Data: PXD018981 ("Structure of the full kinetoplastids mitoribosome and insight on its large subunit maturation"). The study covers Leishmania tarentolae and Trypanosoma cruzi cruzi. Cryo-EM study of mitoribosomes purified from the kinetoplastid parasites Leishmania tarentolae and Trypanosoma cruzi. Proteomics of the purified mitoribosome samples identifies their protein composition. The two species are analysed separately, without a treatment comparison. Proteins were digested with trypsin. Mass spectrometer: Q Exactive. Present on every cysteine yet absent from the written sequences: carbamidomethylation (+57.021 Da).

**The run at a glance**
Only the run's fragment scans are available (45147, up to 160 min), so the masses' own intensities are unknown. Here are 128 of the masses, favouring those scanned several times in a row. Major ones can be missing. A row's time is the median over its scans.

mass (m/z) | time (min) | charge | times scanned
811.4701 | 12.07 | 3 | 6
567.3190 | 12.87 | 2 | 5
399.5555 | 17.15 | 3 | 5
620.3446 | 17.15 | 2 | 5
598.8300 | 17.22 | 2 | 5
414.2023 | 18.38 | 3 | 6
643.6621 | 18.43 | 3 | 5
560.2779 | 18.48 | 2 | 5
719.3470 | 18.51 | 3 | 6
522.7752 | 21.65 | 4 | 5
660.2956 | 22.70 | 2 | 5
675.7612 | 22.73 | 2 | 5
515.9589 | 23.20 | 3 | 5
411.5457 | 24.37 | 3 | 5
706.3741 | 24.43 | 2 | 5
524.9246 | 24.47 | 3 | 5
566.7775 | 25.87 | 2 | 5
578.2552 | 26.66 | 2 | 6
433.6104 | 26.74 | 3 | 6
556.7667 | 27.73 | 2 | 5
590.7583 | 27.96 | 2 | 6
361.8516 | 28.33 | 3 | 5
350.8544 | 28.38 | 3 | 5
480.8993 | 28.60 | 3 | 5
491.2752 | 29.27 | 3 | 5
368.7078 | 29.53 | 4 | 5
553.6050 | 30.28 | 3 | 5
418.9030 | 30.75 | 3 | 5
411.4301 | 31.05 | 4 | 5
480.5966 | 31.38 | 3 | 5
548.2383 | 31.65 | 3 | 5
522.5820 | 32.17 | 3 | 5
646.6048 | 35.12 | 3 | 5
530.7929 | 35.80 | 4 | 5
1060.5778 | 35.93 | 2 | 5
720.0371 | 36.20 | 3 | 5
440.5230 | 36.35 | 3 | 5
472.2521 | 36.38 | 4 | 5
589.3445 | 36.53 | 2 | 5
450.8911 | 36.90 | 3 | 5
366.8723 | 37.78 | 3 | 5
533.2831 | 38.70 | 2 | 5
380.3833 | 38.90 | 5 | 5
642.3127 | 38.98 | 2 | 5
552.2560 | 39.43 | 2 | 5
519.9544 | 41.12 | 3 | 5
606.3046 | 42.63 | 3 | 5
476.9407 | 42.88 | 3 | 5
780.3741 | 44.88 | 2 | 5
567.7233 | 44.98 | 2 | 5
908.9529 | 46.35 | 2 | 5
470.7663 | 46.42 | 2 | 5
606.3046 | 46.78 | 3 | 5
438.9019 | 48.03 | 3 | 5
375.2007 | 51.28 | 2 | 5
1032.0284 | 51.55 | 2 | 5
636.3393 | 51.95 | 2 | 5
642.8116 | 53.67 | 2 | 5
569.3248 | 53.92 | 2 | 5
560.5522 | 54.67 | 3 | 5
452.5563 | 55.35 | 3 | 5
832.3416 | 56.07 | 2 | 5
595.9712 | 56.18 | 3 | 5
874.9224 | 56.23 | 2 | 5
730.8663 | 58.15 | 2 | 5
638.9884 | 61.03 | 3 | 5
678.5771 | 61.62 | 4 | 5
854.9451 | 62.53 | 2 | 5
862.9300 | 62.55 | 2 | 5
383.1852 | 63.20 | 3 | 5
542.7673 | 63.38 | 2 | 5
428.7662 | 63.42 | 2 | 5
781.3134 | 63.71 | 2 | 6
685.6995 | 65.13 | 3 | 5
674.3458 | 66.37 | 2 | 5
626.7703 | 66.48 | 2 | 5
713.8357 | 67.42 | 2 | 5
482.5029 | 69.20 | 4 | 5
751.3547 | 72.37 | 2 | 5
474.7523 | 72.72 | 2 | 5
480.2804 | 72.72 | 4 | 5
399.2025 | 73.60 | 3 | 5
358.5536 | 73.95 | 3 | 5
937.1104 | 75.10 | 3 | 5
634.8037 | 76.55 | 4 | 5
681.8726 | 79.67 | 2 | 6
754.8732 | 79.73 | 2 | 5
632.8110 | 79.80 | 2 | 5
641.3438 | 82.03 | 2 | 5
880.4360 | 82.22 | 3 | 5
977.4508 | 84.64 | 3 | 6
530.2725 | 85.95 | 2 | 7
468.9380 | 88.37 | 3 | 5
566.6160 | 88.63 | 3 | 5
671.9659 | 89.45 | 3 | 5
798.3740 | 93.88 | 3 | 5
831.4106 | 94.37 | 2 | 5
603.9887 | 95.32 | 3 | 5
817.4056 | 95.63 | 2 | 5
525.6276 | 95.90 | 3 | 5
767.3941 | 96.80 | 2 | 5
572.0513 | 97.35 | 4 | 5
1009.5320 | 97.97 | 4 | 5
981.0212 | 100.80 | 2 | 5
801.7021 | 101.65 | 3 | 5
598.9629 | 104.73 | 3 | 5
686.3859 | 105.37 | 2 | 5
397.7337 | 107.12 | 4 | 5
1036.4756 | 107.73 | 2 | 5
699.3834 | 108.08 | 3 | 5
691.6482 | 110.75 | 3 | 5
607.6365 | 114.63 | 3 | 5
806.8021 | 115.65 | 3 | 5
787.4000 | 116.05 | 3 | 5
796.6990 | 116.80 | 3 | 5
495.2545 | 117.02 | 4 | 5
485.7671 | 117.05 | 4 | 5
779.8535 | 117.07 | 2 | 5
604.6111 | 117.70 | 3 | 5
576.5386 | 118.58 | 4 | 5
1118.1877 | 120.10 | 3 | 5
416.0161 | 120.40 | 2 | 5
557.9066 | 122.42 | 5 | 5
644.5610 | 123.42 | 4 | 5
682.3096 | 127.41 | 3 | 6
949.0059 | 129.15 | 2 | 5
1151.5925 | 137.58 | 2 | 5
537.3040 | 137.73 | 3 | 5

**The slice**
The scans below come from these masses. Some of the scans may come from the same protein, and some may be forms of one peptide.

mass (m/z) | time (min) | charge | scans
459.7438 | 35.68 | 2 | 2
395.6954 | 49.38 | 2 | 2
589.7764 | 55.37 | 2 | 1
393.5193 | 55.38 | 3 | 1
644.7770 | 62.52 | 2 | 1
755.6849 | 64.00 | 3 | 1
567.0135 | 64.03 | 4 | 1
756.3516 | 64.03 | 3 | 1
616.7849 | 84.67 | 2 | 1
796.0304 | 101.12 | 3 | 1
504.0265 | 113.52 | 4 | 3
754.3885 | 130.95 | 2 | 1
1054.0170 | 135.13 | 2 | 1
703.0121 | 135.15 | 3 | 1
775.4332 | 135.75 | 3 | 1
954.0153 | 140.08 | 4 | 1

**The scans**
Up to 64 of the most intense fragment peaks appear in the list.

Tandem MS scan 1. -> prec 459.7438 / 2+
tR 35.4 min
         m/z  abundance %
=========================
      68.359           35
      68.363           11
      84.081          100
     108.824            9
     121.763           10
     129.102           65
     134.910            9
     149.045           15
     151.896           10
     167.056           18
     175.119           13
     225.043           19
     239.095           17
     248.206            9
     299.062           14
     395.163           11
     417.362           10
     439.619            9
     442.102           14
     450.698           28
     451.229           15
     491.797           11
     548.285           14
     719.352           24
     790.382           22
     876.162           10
Fragment assignments: {"y1 +R": 175.119, "y3 +FE": 451.229, "y4 +P": 548.285, "y6 +GN": 719.352, "y7 +A": 790.382, "imm. K-NH3": 84.081}
Top candidate: KAGNPFER
Est. probability: 0.99

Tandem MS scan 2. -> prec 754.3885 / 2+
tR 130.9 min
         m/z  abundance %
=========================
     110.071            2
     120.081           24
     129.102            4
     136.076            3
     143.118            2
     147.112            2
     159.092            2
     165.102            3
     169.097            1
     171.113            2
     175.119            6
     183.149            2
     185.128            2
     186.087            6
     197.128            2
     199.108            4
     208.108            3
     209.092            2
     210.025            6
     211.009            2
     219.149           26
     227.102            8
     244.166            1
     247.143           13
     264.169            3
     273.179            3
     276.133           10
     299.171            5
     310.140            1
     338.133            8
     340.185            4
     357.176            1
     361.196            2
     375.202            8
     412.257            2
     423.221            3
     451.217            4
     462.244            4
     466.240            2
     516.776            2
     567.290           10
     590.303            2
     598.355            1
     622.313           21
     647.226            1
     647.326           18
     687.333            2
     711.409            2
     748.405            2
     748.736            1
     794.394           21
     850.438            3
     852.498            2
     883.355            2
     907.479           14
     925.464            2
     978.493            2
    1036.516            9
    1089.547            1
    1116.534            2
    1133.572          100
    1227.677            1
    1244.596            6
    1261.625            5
Fragment assignments: {"y1 +R": 175.119, "y2 +W": 361.196, "y3 +T": 462.244, "y4 +Q": 590.303, "y5 +G": 647.326, "y6 +F": 794.394, "y7 +L": 907.479, "y8 +E": 1036.516, "y9 +P": 1133.572, "y9 2+": 567.290, "y10 +Q": 1261.625, "b2 +VF": 247.143, "b3 +Q": 375.202, "y10-NH3": 1244.596, "y10-H2O 2+": 622.313, "a2": 219.149, "internal GQ": 186.087, "internal PE-CO": 199.108, "internal PE-H2O": 209.092, "internal PE": 227.102, "internal FQ": 276.133, "internal PEL": 340.185, "imm. F": 120.081, "imm. W": 159.092}
Top candidate: VFQPELFGQTWR
Est. probability: 0.99

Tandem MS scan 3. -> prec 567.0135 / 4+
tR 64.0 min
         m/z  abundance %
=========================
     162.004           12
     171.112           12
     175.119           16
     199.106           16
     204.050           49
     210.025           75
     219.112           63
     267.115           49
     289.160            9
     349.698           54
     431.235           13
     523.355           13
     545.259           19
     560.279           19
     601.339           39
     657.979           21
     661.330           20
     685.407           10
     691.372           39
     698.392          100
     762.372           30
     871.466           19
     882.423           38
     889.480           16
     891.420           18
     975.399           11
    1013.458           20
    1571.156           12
Fragment assignments: {"y1 +R": 175.119, "y3 +QQ": 431.235, "y4 +E": 560.279, "y5 +T": 661.330, "y6 +T": 762.372, "y7 +E": 891.420, "y9 2+ +PT": 545.259, "a2": 267.115}
Top candidate: YMSQMLREHPTETTEQQR
Est. probability: 0.90

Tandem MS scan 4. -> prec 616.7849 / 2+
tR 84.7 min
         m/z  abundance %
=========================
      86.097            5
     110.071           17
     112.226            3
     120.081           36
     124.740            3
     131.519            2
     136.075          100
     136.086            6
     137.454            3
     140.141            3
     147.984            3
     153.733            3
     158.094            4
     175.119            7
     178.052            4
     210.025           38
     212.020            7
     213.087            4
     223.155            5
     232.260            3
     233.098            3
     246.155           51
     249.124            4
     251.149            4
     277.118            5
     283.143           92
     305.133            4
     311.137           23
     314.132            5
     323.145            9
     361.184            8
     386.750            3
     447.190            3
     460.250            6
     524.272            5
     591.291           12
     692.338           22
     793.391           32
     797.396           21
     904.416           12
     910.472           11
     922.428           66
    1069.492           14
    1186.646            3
Fragment assignments: {"y1 +R": 175.119, "y2 +A": 246.155, "y3 +D": 361.184, "y4 +V": 460.250, "y5 +M": 591.291, "y6 +T": 692.338, "y7 +T": 793.391, "y8 +E": 922.428, "y9 +F": 1069.492, "b2 +YF": 311.137, "y1-NH3": 158.094, "y8-H2O": 904.416, "a2": 283.143, "internal FE-CO": 249.124, "internal FE": 277.118, "internal TMVD": 447.190, "imm. F": 120.081, "imm. Y": 136.075}
Top candidate: YFETTMVDAR
Est. probability: 0.99

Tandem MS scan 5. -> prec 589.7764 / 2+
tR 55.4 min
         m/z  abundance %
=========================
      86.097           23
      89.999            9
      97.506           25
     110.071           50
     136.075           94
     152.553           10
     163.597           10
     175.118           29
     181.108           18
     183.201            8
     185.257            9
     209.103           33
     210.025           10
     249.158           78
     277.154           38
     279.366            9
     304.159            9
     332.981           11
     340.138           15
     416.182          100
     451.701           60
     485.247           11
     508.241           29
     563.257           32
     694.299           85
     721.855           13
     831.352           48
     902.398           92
Fragment assignments: {"y1 +R": 175.118, "y2 +E": 304.159, "y4 +QM": 563.257, "y5 +M": 694.299, "y6 +H": 831.352, "y6 2+": 416.182, "y7 +A": 902.398, "y7 2+": 451.701, "y8 2+ +L": 508.241, "b2 +YL": 277.154, "b4 +AH": 485.247, "a2": 249.158, "internal AH-CO": 181.108, "internal AH": 209.103, "imm. L/I": 86.097, "imm. H": 110.071, "imm. Y": 136.075}
Top candidate: YLAHMQMER
Est. probability: 0.99

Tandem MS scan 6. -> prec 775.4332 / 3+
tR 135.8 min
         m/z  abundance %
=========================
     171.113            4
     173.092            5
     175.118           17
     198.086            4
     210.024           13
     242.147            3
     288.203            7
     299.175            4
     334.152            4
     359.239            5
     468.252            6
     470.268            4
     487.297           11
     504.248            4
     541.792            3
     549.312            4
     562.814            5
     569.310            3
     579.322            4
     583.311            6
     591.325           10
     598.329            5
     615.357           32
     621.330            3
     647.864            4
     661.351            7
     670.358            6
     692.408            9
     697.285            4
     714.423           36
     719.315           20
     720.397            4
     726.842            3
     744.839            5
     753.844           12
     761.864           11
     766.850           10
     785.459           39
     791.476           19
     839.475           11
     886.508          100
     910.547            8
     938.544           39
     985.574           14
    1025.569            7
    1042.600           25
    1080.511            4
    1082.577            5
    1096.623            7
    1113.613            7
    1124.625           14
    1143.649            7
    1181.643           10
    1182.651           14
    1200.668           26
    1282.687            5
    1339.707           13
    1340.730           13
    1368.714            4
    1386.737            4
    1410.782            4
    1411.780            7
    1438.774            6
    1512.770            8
Fragment assignments: {"y1 +R": 175.118, "y2 +L": 288.203, "y3 +A": 359.239, "y4 +Q": 487.297, "y5 +Q": 615.357, "y6 +V": 714.423, "y7 +A": 785.459, "y8 +T": 886.508, "y9 +V": 985.574, "y10 +G": 1042.600, "y11 +T": 1143.649, "y12 +G": 1200.668, "y13 +W": 1386.737, "b4": 468.252, "b7 +PLL": 791.476, "b8 +F": 938.544, "b9 +W": 1124.625, "b9 2+": 562.814, "b10 +G": 1181.643, "b10 2+": 591.325, "b11 +T": 1282.687, "b12 +G": 1339.707, "b12 2+": 670.358, "b13 +V": 1438.774, "y4-NH3": 470.268, "y5-NH3": 598.329, "y10-NH3": 1025.569, "y12-H2O": 1182.651, "b12-H2O 2+": 661.351, "a8": 910.547, "a9": 1096.623, "a13": 1410.782, "internal AV": 171.113, "internal TA": 173.092, "internal FW": 334.152, "internal PDRPL": 579.322, "internal PDRPLL": 692.408}
Top candidate: VPDRPLLFWGTGVTAVQQALR
Est. probability: 0.99

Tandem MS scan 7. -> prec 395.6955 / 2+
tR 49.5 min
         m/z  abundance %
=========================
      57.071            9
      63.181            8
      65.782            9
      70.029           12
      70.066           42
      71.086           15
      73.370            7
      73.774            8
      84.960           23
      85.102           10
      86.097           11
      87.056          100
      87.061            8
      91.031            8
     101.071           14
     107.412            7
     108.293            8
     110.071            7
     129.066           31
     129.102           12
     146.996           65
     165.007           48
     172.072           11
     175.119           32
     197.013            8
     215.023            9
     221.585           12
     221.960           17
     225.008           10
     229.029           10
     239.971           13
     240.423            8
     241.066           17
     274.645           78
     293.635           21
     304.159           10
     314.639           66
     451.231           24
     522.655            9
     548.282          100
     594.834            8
Compared with scan 1, this peptide measures about 128.10 Da lighter. The peaks in common include scan 1's y1, y3 and y4.
Fragment assignments: {"y1 +R": 175.119, "y2 +E": 304.159, "y3 +F": 451.231, "y4 +P": 548.282, "y4 2+": 274.645, "b2 +AG": 129.066, "a2": 101.071, "imm. P": 70.066, "imm. N": 87.056}
Top candidate: AGNPFER
Est. probability: 0.85

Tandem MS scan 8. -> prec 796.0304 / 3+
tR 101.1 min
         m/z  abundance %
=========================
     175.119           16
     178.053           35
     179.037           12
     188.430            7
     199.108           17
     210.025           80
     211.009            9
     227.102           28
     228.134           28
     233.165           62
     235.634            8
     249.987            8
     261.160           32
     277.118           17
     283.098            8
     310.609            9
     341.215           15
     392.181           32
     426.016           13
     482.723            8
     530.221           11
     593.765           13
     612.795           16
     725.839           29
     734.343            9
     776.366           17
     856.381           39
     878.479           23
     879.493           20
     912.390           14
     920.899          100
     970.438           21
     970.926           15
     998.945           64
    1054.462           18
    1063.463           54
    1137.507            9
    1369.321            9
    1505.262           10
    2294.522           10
Fragment assignments: {"y1 +R": 175.119, "y9 2+": 612.795, "y11 2+ +PE": 725.839, "y12 2+ +T": 776.366, "y13 2+ +C": 856.381, "y14 2+ +E": 920.899, "y15 2+ +V": 970.438, "y16 2+ +G": 998.945, "y17 2+ +E": 1063.463, "b2 +LF": 261.160, "y14-NH3 2+": 912.390, "y17-H2O 2+": 1054.462, "a2": 233.165, "internal TP": 199.108, "internal PE": 227.102, "internal FE": 277.118}
Top candidate: LFEGVECTPEAEQCRELYR
Est. probability: 0.99

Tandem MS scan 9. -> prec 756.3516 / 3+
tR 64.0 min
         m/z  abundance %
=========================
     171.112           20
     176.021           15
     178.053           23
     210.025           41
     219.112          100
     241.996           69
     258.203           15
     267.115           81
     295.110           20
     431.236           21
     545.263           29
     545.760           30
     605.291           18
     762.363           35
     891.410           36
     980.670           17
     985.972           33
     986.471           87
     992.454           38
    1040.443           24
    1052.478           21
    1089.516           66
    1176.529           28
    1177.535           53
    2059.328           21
Fragment assignments: {"y3 +QQR": 431.236, "y6 +TTE": 762.363, "y7 +E": 891.410, "y8 +T": 992.454, "y9 +P": 1089.516, "y9 2+": 545.263, "y16 2+": 985.972, "b2 +YM": 295.110, "b9": 1176.529, "a2": 267.115, "y9 2+ 13C": 545.760, "y16 2+ 13C": 986.471, "b9 13C": 1177.535}
Top candidate: YMSQMLREHPTETTEQQR as its M+2 isotope
Est. probability: 0.90

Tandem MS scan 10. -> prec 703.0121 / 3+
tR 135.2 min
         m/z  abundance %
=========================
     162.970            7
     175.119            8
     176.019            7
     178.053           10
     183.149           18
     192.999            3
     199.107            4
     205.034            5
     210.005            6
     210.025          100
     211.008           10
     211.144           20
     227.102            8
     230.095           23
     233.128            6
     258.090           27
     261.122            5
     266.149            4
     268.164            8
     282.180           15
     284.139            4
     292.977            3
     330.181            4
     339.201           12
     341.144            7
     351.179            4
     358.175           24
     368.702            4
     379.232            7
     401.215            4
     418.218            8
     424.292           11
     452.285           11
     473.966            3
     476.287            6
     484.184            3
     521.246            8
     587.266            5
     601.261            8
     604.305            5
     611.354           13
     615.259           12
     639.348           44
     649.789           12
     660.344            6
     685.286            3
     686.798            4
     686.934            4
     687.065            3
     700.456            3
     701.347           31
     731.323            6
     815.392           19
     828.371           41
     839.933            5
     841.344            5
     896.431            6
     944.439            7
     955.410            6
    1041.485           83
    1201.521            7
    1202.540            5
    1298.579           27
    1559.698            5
Fragment assignments: {"y1 +R": 175.119, "y3 +GW": 418.218, "y4 +W": 604.305, "y5 +P": 701.347, "y5 2+": 351.179, "y6 +N": 815.392, "y7 +E": 944.439, "y8 +P": 1041.485, "y8 2+": 521.246, "y9 +C": 1201.521, "y9 2+": 601.261, "y10 +P": 1298.579, "y10 2+": 649.789, "y11 2+ +Y": 731.323, "y13 2+ +PP": 828.371, "b3 +GIP": 268.164, "b5 +LA": 452.285, "y4-NH3": 587.266, "a5": 424.292, "internal APP": 266.149, "internal PLA": 282.180, "internal PEN": 341.144, "internal PPY": 358.175, "internal PLAP": 379.232, "internal PLAPP": 476.287, "internal PCPE": 484.184, "internal PPYPC": 615.259, "internal PLAPPY": 639.348}
Top candidate: GIPLAPPYPCPENPWGWR
Est. probability: 0.98

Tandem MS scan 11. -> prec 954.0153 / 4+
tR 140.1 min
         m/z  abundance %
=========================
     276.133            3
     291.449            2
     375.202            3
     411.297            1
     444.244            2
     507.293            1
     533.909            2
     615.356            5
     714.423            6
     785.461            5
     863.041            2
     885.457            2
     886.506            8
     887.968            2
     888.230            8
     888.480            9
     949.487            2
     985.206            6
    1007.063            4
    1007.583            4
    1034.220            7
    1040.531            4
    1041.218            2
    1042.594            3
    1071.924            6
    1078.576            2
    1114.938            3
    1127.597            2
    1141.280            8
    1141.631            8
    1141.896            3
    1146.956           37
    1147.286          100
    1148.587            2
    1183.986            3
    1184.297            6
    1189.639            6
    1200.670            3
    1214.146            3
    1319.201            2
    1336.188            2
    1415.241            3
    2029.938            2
Compared with scan 6, the neutral mass is about 1488.75 Da heavier. Recurring here: scan 6's y5, y6, y7, y8, y10 and y12.
Fragment assignments: {"y5": 615.356, "y6 +V": 714.423, "y7 +A": 785.461, "y8 +T": 886.506, "y10 +GV": 1042.594, "y12 +GT": 1200.670, "y18 2+": 1007.063, "y30 3+": 1146.956, "y31 3+ +Q": 1189.639, "b3 +VFQ": 375.202, "b20 2+": 1214.146, "y30 3+ 13C": 1147.286}
Top candidate: VFQPELFGQTWRVPDRPLLFWGTGVTAVQQALR
Est. probability: 0.90

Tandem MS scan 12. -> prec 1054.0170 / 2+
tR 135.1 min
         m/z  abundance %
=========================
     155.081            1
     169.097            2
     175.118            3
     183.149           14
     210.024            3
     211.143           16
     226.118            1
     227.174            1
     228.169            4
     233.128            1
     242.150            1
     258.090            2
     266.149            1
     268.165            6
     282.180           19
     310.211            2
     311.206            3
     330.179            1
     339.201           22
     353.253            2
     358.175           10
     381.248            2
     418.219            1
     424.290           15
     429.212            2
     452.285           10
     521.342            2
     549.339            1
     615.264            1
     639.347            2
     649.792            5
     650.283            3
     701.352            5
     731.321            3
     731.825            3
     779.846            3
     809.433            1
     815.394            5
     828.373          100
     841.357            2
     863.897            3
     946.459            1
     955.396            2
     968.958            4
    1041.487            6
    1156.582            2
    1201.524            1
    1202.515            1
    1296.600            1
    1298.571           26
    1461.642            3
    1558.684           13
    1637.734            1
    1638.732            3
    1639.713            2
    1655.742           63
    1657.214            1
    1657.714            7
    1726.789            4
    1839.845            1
Same neutral mass as scan 10, in a different charge state and at about the same time. The peaks in common include scan 10's y5, y6, y8, y9, y10, y10 2+, y11 2+ and y13 2+.
Fragment assignments: {"y1 +R": 175.118, "y3 +GW": 418.219, "y5 +PW": 701.352, "y6 +N": 815.394, "y8 +PE": 1041.487, "y9 +C": 1201.524, "y10 +P": 1298.571, "y10 2+": 649.792, "y11 +Y": 1461.642, "y11 2+": 731.321, "y12 +P": 1558.684, "y12 2+": 779.846, "y13 +P": 1655.742, "y13 2+": 828.373, "y14 +A": 1726.789, "y14 2+": 863.897, "y15 +L": 1839.845, "y16 2+ +P": 968.958, "b3 +GIP": 268.165, "b4 +L": 381.248, "b5 +A": 452.285, "b6 +P": 549.339, "y13-H2O": 1637.734, "a4": 353.253, "a5": 424.290, "a6": 521.342, "internal AP": 169.097, "internal IP-CO": 183.149, "internal IP": 211.143, "internal PC": 258.090, "internal APP": 266.149, "internal PLA": 282.180, "internal PPY": 358.175, "internal APPY": 429.212, "internal PLAPPY": 639.347, "y11 2+ 13C": 731.825}
Top candidate: GIPLAPPYPCPENPWGWR
Est. probability: 0.99

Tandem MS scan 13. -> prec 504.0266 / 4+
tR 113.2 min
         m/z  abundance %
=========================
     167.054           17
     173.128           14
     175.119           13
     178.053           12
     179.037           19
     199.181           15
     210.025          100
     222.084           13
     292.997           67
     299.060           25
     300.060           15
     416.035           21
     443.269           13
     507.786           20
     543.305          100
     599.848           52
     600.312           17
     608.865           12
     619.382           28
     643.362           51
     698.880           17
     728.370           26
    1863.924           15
Fragment assignments: {"y1 +R": 175.119, "y7 2+": 443.269, "y8 2+ +E": 507.786, "y9 2+ +A": 543.305, "y10 2+ +L": 599.848, "y11 2+ +S": 643.362, "b6": 600.312, "b7 +Q": 728.370, "y12-NH3 2+": 698.880, "a2": 173.128}
Top candidate: SLRGGEQSLAEELRALQR
Est. probability: 0.90

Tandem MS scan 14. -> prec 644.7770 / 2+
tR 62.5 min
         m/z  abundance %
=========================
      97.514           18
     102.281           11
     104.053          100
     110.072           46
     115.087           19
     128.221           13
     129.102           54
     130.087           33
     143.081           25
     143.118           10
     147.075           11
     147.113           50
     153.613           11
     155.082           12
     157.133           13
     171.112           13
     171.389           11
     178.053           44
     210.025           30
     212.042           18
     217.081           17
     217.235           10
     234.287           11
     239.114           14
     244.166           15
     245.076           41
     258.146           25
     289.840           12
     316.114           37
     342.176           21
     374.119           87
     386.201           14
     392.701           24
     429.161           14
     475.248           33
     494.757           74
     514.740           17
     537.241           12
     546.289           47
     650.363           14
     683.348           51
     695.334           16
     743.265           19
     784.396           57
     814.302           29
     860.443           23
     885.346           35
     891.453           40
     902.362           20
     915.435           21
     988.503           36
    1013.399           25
Fragment assignments: {"y1 +K": 147.113, "y4 +AQE": 475.248, "y5 +A": 546.289, "y6 +H": 683.348, "y6 2+": 342.176, "y7 +T": 784.396, "y7 2+": 392.701, "y8 +M": 915.435, "b3 +[Gln->pyro-Glu]-QMM": 374.119, "b6 +MTH": 743.265, "b7 +A": 814.302, "b8 +A": 885.346, "b9 +Q": 1013.399, "y1-H2O": 129.102, "y1-NH3": 130.087, "y2-H2O": 258.146, "y3-H2O": 386.201, "y9-H2O 2+": 514.740, "internal AA-CO": 115.087, "internal AA": 143.081, "internal TH": 239.114, "imm. M": 104.053, "imm. H": 110.072}
Top candidate: [Gln->pyro-Glu]-QMMMTHAAQEK
Est. probability: 0.99

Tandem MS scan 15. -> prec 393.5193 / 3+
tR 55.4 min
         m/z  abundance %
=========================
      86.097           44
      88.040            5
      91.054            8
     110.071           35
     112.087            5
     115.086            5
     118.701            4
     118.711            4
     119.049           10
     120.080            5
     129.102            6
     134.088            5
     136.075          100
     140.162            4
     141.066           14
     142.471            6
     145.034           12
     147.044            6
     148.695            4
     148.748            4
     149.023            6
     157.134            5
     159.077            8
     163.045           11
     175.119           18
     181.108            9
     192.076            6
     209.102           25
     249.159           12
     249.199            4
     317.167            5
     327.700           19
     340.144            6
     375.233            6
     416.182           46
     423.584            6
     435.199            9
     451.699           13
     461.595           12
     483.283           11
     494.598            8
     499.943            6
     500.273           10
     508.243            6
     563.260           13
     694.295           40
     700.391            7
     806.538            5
Same neutral mass as scan 5, in a different charge state and at about the same time. The peaks in common include scan 5's y1, y4, y5, y6 2+, y7 2+ and y8 2+.
Fragment assignments: {"y1 +R": 175.119, "y3 +ME": 435.199, "y4 +Q": 563.260, "y5 +M": 694.295, "y6 2+ +H": 416.182, "y7 2+ +A": 451.699, "y8 2+ +L": 508.243, "y3-H2O 2+": 209.102, "a2": 249.159, "internal AHM": 340.144, "imm. L/I": 86.097, "imm. H": 110.071, "imm. R-NH3": 112.087, "imm. Y": 136.075}
Top candidate: YLAHMQMER
Est. probability: 0.99

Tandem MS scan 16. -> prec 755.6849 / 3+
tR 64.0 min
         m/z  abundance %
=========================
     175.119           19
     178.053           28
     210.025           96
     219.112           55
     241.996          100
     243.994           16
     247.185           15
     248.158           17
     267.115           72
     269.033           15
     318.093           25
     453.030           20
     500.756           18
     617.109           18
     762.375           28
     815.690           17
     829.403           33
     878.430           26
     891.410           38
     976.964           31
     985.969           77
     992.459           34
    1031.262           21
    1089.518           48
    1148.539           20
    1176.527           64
The same neutral mass as scan 3, at another charge and at about the same time. Recurring here: scan 3's y1, y6 and y7.
Fragment assignments: {"y1 +R": 175.119, "y6": 762.375, "y7 +E": 891.410, "y8 +T": 992.459, "y9 +P": 1089.518, "y14 2+": 878.430, "y16 2+ +SQ": 985.969, "b9": 1176.527, "y16-H2O 2+": 976.964, "a2": 267.115, "a9": 1148.539}
Top candidate: YMSQMLREHPTETTEQQR
Est. probability: 0.90

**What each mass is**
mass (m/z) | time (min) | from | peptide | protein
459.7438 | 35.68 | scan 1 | KAGNPFER | Putative kinteoplast poly(A) polymerase complex 1 subunit (A0A2V2W9L8)
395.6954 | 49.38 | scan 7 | AGNPFER | Putative kinteoplast poly(A) polymerase complex 1 subunit (A0A2V2W9L8)
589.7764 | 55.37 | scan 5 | YLAHMQMER | Putative kinteoplast poly(A) polymerase complex 1 subunit (A0A2V2W9L8)
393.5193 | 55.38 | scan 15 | YLAHMQMER | Putative kinteoplast poly(A) polymerase complex 1 subunit (A0A2V2W9L8)
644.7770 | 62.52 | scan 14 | [Gln->pyro-Glu]-QMMMTHAAQEK | Putative kinteoplast poly(A) polymerase complex 1 subunit (A0A2V2W9L8)
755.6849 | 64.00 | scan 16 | YMSQMLREHPTETTEQQR | Putative kinteoplast poly(A) polymerase complex 1 subunit (A0A2V2W9L8)
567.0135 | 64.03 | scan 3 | YMSQMLREHPTETTEQQR | Putative kinteoplast poly(A) polymerase complex 1 subunit (A0A2V2W9L8)
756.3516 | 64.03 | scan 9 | YMSQMLREHPTETTEQQR as its M+2 isotope | Putative kinteoplast poly(A) polymerase complex 1 subunit (A0A2V2W9L8)
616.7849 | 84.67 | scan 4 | YFETTMVDAR | Putative kinteoplast poly(A) polymerase complex 1 subunit (A0A2V2W9L8)
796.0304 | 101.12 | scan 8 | LFEGVECTPEAEQCRELYR | Putative kinteoplast poly(A) polymerase complex 1 subunit (A0A2V2W9L8)
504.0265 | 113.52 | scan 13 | SLRGGEQSLAEELRALQR | Putative kinteoplast poly(A) polymerase complex 1 subunit (A0A2V2W9L8)
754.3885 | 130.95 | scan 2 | VFQPELFGQTWR | Putative kinteoplast poly(A) polymerase complex 1 subunit (A0A2V2W9L8)
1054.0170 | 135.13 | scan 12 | GIPLAPPYPCPENPWGWR | Putative kinteoplast poly(A) polymerase complex 1 subunit (A0A2V2W9L8)
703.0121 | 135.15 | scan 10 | GIPLAPPYPCPENPWGWR | Putative kinteoplast poly(A) polymerase complex 1 subunit (A0A2V2W9L8)
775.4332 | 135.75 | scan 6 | VPDRPLLFWGTGVTAVQQALR | Putative kinteoplast poly(A) polymerase complex 1 subunit (A0A2V2W9L8)
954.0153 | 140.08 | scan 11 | VFQPELFGQTWRVPDRPLLFWGTGVTAVQQALR | Putative kinteoplast poly(A) polymerase complex 1 subunit (A0A2V2W9L8)

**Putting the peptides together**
- Scans 1, 2, 3, 4, 5, 6, 7, 8, 9, 10, 11, 12, 13, 14, 15 and 16: 12 peptides of Putative kinteoplast poly(A) polymerase complex 1 subunit (C3747_135g27, A0A2V2W9L8, Trypanosoma cruzi). These scans cover residues 33-43, 107-124, 127-136, 469-477, 488-506, 592-609, 673-680, 684-716 and 728-745 of its 754 residues.